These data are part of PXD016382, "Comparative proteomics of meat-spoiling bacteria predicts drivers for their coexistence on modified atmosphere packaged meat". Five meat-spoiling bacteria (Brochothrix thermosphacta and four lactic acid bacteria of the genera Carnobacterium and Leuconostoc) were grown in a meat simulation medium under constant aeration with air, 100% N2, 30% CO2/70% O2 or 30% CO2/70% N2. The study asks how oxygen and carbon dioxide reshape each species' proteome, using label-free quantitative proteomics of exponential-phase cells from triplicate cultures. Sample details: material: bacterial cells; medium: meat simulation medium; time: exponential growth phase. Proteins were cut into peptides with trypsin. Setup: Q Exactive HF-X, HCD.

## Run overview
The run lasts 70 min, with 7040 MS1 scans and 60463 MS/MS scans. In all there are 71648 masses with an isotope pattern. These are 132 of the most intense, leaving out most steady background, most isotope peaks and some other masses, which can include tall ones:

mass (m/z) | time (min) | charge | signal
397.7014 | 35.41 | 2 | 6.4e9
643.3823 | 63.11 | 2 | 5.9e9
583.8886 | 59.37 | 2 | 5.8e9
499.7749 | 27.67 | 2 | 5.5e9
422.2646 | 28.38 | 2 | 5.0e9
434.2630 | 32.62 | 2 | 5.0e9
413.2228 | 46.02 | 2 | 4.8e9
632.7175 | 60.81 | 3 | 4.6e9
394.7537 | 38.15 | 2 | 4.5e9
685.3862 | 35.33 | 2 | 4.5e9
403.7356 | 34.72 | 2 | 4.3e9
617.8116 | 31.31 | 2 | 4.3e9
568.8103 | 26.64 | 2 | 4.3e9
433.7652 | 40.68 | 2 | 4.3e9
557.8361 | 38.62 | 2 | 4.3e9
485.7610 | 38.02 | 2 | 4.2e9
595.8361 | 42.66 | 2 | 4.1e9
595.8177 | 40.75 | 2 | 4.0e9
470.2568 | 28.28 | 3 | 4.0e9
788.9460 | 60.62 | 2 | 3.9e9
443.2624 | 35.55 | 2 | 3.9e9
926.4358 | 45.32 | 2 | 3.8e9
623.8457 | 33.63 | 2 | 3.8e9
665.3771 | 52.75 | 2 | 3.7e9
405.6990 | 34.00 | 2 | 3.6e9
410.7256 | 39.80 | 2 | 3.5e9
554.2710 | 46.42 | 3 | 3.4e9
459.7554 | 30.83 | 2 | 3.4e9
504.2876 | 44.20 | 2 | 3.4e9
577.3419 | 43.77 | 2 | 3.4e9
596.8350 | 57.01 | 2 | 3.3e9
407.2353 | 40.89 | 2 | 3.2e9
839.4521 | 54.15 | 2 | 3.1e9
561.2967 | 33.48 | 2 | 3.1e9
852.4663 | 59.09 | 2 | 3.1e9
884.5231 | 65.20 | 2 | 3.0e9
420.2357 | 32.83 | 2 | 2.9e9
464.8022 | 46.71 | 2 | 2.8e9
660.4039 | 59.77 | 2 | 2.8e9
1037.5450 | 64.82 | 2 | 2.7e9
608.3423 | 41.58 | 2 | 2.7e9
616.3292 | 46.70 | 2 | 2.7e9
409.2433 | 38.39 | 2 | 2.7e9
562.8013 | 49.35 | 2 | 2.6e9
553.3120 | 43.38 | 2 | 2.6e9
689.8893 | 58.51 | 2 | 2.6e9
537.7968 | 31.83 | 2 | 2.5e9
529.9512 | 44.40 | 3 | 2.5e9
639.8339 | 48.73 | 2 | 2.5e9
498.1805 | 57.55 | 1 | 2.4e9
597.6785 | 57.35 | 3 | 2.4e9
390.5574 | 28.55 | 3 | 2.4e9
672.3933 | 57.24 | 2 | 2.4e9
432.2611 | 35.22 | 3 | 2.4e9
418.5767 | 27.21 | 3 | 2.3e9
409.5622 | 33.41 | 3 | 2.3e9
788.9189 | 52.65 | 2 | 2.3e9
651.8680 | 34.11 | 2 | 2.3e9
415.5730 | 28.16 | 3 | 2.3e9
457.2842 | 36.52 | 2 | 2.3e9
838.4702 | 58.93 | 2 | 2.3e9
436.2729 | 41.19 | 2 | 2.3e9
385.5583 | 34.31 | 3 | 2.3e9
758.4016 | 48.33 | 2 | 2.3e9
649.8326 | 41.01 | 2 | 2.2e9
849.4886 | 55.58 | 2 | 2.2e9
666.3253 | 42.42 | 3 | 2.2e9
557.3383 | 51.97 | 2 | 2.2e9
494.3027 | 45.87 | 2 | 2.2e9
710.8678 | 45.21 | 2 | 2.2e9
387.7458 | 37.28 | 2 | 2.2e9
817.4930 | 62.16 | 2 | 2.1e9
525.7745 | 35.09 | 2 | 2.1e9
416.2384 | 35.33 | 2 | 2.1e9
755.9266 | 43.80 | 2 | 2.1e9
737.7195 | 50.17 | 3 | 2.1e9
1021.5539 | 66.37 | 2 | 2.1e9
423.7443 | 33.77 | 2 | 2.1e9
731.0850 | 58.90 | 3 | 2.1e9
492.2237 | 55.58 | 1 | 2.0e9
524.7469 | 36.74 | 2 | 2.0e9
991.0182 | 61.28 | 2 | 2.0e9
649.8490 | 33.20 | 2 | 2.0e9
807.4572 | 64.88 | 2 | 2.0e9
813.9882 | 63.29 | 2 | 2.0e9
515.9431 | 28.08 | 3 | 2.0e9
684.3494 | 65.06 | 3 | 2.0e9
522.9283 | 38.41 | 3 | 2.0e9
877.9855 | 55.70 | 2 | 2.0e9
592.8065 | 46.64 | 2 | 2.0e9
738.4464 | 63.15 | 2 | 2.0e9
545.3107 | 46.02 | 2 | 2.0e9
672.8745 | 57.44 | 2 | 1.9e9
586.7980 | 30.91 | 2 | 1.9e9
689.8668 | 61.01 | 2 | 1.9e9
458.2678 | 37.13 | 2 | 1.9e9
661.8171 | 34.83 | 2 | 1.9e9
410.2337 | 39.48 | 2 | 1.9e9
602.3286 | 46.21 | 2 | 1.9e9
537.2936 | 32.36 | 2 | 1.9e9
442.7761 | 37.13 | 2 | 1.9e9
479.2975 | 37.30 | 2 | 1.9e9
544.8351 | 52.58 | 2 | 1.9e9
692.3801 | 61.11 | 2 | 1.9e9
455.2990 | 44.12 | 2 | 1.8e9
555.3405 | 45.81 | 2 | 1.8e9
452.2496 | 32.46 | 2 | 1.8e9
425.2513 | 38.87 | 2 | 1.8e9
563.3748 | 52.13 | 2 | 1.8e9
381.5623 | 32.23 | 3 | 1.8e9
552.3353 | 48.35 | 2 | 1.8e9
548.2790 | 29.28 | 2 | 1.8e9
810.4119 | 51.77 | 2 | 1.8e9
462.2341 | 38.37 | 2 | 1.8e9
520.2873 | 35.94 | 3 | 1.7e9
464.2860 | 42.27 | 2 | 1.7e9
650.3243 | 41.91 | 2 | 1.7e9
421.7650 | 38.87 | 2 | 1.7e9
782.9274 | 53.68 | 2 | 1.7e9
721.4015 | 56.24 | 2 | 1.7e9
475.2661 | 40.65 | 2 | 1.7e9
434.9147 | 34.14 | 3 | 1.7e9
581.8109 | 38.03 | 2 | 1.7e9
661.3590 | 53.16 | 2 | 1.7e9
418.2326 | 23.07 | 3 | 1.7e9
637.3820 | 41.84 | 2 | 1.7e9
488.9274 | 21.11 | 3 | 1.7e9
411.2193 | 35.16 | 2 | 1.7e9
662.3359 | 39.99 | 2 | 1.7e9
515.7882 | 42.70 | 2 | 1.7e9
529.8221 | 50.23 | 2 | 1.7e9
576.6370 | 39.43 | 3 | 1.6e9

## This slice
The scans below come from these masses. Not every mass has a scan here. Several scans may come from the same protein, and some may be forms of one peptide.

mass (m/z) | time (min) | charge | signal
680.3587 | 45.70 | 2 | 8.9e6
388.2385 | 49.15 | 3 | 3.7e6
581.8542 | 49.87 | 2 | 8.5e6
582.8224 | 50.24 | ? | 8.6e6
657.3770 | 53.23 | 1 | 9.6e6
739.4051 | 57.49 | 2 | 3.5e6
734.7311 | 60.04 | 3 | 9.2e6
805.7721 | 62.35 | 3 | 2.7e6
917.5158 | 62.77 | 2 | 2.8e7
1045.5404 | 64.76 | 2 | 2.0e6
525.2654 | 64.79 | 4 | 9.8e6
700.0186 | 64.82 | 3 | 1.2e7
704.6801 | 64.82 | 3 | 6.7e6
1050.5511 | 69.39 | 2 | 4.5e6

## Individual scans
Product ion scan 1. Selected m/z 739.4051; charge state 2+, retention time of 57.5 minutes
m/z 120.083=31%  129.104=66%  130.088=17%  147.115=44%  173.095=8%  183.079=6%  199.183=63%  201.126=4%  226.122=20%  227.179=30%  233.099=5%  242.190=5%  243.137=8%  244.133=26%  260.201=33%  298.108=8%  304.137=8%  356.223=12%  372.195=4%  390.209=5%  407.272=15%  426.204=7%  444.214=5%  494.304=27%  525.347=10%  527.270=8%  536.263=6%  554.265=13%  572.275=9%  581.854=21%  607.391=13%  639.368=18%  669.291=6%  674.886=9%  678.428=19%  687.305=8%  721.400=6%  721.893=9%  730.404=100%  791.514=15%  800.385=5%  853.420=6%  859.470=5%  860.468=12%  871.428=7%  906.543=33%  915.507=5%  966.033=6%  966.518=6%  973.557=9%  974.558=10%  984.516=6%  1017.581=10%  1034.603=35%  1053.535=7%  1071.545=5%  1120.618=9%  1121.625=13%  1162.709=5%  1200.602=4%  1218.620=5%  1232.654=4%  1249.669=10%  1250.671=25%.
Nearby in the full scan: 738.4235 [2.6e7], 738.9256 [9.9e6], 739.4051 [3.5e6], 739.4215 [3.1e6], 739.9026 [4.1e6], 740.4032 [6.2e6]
Ranked matches:
- EADKQDLALSFLK: 99%
Fragment assignments: 147.12 = y1 | 260.20 = y2 | 407.27 = y3 | 494.30 = y4 | 607.39 = y5 | 678.43 = y6 | 791.51 = y7 | 906.54 = y8 | 1034.60 = y9 | 1162.71 = y10 | 581.85 = y10++ | 639.37 = y11++ | 674.89 = y12++ | 444.21 = b4 | 572.28 = b5 | 687.31 = b6 | 800.39 = b7 | 871.43 = b8 | 984.52 = b9 | 1071.55 = b10 | 1218.62 = b11 | 129.10 = y1-H2O | 130.09 = y1-NH3 | 242.19 = y2-H2O | 1017.58 = y9-NH3 | 183.08 = b2-H2O | 298.11 = b3-H2O | 426.20 = b4-H2O | 554.27 = b5-H2O | 669.29 = b6-H2O | 853.42 = b8-H2O | 1053.54 = b10-H2O | 527.27 = b10-H2O++ | 1200.60 = b11-H2O | 173.10 = a2 | 730.40 = p-H2O++ | 201.13 = internal LS | 244.13 = internal DK | 372.20 = internal DKQ | 120.08 = imm(F)

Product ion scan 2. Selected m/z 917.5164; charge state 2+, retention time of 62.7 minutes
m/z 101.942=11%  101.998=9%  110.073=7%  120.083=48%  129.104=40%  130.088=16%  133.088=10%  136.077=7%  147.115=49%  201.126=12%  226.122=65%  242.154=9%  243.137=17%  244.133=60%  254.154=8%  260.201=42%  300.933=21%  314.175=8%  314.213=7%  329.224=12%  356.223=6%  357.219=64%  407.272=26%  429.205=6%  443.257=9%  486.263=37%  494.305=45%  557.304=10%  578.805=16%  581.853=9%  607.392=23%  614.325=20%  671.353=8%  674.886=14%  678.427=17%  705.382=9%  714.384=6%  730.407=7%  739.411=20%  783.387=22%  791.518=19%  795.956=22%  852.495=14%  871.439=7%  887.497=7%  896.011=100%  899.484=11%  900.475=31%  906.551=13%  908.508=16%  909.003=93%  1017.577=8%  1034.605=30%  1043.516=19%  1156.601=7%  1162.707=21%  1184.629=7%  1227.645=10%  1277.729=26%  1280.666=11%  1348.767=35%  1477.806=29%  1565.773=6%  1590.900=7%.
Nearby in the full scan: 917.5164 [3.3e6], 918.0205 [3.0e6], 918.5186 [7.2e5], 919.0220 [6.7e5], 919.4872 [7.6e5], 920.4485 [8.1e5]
Compared with scan 1, this peptide measures about 356.22 Da heavier. Shared peaks include scan 1's y5, y6, y7, y8, y9, y10, y10++ and y12++. Moved by the same mass: that scan's b6 to 1043.52 (b9 here), b7 to 1156.60 (b10 here), b8 to 1227.65 (b11 here).
Ranked matches:
- (+43.01)-SLLEADKQDLALSFLK: 90%
Fragment assignments: 147.12 = y1 | 260.20 = y2 | 407.27 = y3 | 494.31 = y4 | 607.39 = y5 | 678.43 = y6 | 791.52 = y7 | 906.55 = y8 | 1034.61 = y9 | 1162.71 = y10 | 581.85 = y10++ | 1277.73 = y11 | 1348.77 = y12 | 674.89 = y12++ | 1477.81 = y13 | 739.41 = y13++ | 1590.90 = y14 | 795.96 = y14++ | 852.50 = y15++ | 244.13 = b2 | 357.22 = b3 | 486.26 = b4 | 557.30 = b5 | 1043.52 = b9 | 1156.60 = b10 | 578.81 = b10++ | 1227.65 = b11 | 614.33 = b11++ | 714.38 = b13++ | 129.10 = y1-H2O | 130.09 = y1-NH3 | 1017.58 = y9-NH3 | 730.41 = y13-H2O++ | 226.12 = b2-H2O | 705.38 = b13-H2O++ | 329.22 = a3 | 908.51 = p-H2O++ | 909.00 = p-NH3++ | 201.13 = internal LS | 243.14 = internal LE | 314.18 = internal LEA | 356.22 = internal LLE | 429.21 = internal LEAD | 120.08 = imm(F)

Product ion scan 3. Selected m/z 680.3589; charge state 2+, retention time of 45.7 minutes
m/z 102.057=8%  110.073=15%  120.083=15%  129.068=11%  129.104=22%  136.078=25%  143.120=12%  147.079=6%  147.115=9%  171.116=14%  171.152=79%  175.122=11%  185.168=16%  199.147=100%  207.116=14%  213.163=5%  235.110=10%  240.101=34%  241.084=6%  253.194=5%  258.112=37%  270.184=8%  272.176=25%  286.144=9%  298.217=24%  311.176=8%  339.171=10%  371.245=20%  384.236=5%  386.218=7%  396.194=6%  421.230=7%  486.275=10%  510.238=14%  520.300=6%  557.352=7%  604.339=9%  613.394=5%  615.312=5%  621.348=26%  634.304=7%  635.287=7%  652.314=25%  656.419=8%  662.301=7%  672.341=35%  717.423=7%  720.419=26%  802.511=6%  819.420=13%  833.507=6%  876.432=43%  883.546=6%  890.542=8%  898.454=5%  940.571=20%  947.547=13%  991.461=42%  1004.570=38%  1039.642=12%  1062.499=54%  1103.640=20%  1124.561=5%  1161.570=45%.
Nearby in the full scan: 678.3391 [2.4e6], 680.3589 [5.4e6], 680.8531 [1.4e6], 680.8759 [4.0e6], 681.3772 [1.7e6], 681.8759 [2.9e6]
Ranked matches:
- VVVADGFGEDVPR: 99%
Fragment assignments: 175.12 = y1 | 272.18 = y2 | 371.25 = y3 | 486.28 = y4 | 615.31 = y5 | 672.34 = y6 | 876.43 = y8 | 991.46 = y9 | 1062.50 = y10 | 1161.57 = y11 | 199.15 = b2 | 298.22 = b3 | 171.15 = a2 | 143.12 = internal VA-CO | 171.12 = internal VA | 270.18 = internal VVA | 286.14 = internal VAD | 102.06 = imm(E) | 120.08 = imm(F)

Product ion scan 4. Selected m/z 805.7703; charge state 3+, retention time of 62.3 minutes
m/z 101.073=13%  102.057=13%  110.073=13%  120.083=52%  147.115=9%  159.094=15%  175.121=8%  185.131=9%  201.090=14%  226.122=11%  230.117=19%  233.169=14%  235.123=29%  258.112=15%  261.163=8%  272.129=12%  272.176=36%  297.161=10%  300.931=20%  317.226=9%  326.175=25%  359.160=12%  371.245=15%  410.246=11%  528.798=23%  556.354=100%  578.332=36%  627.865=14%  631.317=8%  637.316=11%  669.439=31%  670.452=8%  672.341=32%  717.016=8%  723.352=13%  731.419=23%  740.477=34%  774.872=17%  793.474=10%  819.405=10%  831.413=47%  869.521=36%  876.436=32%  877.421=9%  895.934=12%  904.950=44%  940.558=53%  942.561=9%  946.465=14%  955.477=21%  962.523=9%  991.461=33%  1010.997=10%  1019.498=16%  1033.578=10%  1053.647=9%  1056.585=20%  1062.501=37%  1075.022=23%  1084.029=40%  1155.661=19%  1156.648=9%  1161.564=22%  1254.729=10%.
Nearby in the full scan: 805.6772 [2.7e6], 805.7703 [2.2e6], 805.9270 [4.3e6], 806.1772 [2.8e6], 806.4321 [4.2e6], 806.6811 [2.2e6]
Ranked matches:
- GVK(+57.02)FLEPIDVVVADGFGEDVPR: 35%
- (+57.02)-GVKFLEPIDVVVADGFGEDVPR: 20%
- GVKFLE(+57.02)PIDVVVADGFGEDVPR: 10%
- another sequence or form: 35%
Fragment assignments for the leading candidate: 175.12 = y1 | 272.18 = y2 | 371.25 = y3 | 672.34 = y6 | 819.41 = y7 | 876.44 = y8 | 991.46 = y9 | 1062.50 = y10 | 1161.56 = y11 | 731.42 = b6 | 1056.59 = b9 | 528.80 = b9++ | 1155.66 = b10 | 578.33 = b10++ | 1254.73 = b11 | 627.87 = b11++ | 326.18 = internal PID | 102.06 = imm(E) | 120.08 = imm(F)

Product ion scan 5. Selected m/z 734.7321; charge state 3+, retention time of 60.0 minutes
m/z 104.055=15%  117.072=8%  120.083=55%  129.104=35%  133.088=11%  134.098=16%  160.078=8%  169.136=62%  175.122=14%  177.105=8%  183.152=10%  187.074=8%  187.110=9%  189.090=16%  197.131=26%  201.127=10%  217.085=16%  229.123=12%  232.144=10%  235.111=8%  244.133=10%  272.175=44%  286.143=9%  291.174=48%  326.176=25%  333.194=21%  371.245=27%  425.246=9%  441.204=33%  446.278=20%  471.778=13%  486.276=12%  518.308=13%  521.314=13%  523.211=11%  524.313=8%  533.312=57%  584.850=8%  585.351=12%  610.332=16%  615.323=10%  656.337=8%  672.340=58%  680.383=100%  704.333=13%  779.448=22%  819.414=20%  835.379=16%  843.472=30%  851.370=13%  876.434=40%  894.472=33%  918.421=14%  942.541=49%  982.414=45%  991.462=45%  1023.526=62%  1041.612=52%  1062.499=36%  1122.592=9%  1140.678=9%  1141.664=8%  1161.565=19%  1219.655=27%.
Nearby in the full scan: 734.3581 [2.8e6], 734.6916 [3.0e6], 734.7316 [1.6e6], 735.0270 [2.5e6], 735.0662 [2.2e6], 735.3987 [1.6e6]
Relative to scan 3, this peptide measures about 842.47 Da heavier. Recurring here: that scan's y3, y4, y5, y6, y8, y9, y10 and y11. Moved by the same mass: scan 3's b2 to 1041.61 (b9 here), b3 to 1140.68 (b10 here).
Ranked matches:
- KFLEPIDVVVADGFGEDVPR: 99%
Fragment assignments: 175.12 = y1 | 272.18 = y2 | 371.25 = y3 | 486.28 = y4 | 615.32 = y5 | 672.34 = y6 | 819.41 = y7 | 876.43 = y8 | 991.46 = y9 | 1062.50 = y10 | 1161.57 = y11 | 518.31 = b4 | 843.47 = b7 | 942.54 = b8 | 471.78 = b8++ | 1041.61 = b9 | 521.31 = b9++ | 1140.68 = b10 | 286.14 = internal VAD | 326.18 = internal PID | 425.25 = internal PIDV | 441.20 = internal EDVP | 524.31 = internal PIDVV | 120.08 = imm(F)

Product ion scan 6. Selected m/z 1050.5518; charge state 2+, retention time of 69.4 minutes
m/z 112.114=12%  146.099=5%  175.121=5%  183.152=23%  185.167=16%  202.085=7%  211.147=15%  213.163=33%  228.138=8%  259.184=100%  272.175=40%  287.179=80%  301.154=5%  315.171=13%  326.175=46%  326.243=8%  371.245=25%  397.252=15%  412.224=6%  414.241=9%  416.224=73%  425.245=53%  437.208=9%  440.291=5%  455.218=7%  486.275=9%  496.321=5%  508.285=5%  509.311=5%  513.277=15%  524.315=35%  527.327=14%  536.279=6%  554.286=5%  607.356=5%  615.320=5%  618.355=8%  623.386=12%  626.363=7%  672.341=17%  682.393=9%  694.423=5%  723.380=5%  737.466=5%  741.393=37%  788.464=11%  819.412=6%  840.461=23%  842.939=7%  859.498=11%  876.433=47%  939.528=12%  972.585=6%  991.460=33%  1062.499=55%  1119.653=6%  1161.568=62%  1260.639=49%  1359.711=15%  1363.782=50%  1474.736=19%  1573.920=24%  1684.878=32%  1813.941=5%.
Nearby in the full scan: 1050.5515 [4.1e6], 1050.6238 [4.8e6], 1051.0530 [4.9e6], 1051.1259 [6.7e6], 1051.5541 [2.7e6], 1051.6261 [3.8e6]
Against scan 5, the neutral mass is about 102.09 Da lighter. The peaks in common include that scan's y4, y5, y6, y7, y8, y9, y10 and y11. Moved by the same mass: scan 5's b4 to 416.22 (b3 here), b7 to 741.39 (b6 here), b8 to 840.46 (b7 here), b9 to 939.53 (b8 here).
Ranked matches:
- (+26.02)-FLEPIDVVVADGFGEDVPR: 85%
- another sequence or form: 15%
Fragment assignments: 175.12 = y1 | 272.18 = y2 | 371.25 = y3 | 486.28 = y4 | 615.32 = y5 | 672.34 = y6 | 819.41 = y7 | 876.43 = y8 | 991.46 = y9 | 1062.50 = y10 | 1161.57 = y11 | 1260.64 = y12 | 1359.71 = y13 | 1474.74 = y14 | 1684.88 = y16 | 842.94 = y16++ | 287.18 = b2 | 416.22 = b3 | 513.28 = b4 | 626.36 = b5 | 741.39 = b6 | 840.46 = b7 | 939.53 = b8 | 723.38 = b6-H2O | 146.10 = a1 | 259.18 = a2 | 183.15 = internal PI-CO | 211.15 = internal PI | 326.18 = internal PID | 425.25 = internal PIDV | 455.22 = internal EPID | 524.32 = internal PIDVV | 623.39 = internal PIDVVV

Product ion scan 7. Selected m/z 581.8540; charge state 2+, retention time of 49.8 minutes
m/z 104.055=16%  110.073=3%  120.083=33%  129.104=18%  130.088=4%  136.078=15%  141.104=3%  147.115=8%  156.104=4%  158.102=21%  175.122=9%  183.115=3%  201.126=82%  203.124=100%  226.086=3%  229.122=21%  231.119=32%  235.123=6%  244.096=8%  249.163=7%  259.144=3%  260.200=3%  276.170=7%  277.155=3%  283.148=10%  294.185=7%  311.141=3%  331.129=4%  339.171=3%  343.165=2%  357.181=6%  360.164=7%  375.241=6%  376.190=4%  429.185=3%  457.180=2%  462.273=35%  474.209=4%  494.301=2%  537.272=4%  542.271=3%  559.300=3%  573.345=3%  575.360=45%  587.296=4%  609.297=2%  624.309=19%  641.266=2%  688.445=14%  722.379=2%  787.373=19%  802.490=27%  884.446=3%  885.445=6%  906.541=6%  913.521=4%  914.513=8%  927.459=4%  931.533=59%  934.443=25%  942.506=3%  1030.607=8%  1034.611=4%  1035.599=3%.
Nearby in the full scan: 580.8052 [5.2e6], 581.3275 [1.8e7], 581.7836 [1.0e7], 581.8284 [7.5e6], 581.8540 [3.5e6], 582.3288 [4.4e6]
Ranked matches: unknown

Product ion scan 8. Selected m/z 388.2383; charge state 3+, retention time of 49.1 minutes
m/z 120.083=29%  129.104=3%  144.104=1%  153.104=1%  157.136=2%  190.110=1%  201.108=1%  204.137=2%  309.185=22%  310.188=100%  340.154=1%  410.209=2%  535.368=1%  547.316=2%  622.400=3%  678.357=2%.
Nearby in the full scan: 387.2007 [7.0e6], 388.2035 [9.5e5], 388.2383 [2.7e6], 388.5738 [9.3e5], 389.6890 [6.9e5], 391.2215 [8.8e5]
Ranked matches:
- QDLALSFLKK: 60%
- another sequence or form: 40%
Fragment assignments: 535.37 = y4 | 622.40 = y5 | 340.15 = b3-NH3 | 410.21 = b4-H2O | 120.08 = imm(F)

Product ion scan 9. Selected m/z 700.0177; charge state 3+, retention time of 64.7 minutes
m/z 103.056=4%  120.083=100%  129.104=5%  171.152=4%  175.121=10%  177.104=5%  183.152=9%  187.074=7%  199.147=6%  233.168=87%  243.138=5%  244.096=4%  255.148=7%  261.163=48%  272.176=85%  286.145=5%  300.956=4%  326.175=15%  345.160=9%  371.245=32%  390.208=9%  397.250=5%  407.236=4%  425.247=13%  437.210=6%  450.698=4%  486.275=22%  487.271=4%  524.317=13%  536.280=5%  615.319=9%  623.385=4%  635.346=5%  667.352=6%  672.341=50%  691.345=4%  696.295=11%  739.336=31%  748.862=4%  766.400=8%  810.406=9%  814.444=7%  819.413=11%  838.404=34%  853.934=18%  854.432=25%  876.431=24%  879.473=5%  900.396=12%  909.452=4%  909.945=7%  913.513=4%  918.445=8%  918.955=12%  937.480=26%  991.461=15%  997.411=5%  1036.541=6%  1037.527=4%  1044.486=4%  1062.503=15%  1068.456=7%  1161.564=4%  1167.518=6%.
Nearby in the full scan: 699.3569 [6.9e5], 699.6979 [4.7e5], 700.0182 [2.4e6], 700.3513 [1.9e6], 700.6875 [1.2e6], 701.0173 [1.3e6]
Compared with scan 6, this peptide measures about 2.06 Da lighter. The peaks in common include scan 6's y4, y5, y6, y7, y8, y9, y10 and y11. Moved by the same mass: scan 6's b6 to 739.34, b7 to 838.40, b8 to 937.48.
Ranked matches:
- FLEPIDVVVADGFGEDVPR + an aluminium ion in place of three protons (+23.958 Da) (site open): 90%
Fragment assignments: 175.12 = y1 | 272.18 = y2 | 371.25 = y3 | 486.28 = y4 | 615.32 = y5 | 672.34 = y6 | 819.41 = y7 | 876.43 = y8 | 991.46 = y9 | 1062.50 = y10 | 1161.56 = y11 | 261.16 = b2 | 390.21 = b3 | 739.34 = b6 | 838.40 = b7 | 937.48 = b8 | 1036.54 = b9 | 255.15 = y2-NH3 | 1044.49 = y10-H2O | 233.17 = a2 | 810.41 = a7 | 171.15 = internal VV-CO | 187.07 = internal AD | 199.15 = internal VV | 243.14 = internal LE | 244.10 = internal ADG | 286.15 = internal VAD | 120.08 = imm(F)

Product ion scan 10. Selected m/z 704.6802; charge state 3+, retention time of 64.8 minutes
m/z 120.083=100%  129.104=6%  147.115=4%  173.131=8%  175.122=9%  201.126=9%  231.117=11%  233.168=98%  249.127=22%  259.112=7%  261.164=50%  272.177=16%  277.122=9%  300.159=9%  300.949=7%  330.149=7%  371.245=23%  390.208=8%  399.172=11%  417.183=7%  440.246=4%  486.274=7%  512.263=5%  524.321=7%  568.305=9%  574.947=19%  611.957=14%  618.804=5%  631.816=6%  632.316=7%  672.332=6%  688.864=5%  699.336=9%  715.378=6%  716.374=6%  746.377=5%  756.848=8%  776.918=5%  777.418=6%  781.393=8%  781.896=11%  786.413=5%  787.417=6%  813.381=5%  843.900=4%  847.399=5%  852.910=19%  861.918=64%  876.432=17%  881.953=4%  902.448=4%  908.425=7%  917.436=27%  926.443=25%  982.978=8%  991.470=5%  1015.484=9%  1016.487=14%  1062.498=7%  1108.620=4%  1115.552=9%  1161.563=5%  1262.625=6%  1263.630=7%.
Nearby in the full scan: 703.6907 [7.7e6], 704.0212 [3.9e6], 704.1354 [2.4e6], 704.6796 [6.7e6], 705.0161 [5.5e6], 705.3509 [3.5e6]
Ranked matches: no peptide assigned

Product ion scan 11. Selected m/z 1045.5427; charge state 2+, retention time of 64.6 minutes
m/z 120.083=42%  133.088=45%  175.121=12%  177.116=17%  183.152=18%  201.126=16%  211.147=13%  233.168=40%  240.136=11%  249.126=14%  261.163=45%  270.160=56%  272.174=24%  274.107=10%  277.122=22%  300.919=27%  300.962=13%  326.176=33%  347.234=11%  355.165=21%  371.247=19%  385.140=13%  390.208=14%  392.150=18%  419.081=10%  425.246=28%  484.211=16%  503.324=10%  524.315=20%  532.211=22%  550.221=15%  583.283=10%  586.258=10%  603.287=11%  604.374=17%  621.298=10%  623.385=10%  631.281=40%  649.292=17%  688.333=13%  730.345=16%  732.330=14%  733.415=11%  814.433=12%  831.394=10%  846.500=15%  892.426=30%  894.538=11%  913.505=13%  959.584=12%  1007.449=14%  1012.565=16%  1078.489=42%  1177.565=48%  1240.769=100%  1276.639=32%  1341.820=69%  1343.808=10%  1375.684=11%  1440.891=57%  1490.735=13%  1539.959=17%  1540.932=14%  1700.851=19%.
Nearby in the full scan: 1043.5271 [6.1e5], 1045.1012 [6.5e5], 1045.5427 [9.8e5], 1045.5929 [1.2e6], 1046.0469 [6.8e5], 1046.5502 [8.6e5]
Ranked matches: unknown

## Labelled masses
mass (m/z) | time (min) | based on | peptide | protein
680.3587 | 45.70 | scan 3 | VVVADGFGEDVPR | pgk
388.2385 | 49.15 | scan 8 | QDLALSFLKK (uncertain) | pgk, if the peptide is right
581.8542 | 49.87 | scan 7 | unknown | -
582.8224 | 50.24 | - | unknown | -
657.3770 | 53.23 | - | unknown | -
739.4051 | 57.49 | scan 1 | EADKQDLALSFLK | pgk
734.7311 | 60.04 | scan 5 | KFLEPIDVVVADGFGEDVPR | pgk
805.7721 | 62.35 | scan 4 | GVK(+57.02)FLEPIDVVVADGFGEDVPR (only a guess) | pgk, if the peptide is right
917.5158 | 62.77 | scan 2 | (+43.01)-SLLEADKQDLALSFLK | pgk
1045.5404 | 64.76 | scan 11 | unknown | -
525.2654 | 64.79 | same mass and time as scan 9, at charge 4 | FLEPIDVVVADGFGEDVPR with an aluminium ion in place of three protons (+23.958 Da); the site is not settled | pgk
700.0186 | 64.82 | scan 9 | FLEPIDVVVADGFGEDVPR with an aluminium ion in place of three protons (+23.958 Da) (unlocalised) | pgk
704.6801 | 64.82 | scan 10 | unknown | -
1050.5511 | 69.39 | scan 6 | (+26.02)-FLEPIDVVVADGFGEDVPR | pgk

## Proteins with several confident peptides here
- Scans 1, 2, 3, 5, 6 and 9: 5 peptides of Phosphoglycerate kinase (pgk, A0A1D2KJJ8). These scans cover residues 236-251 and 259-278 of its 393 residues. Scans 4 and 8 may belong here too.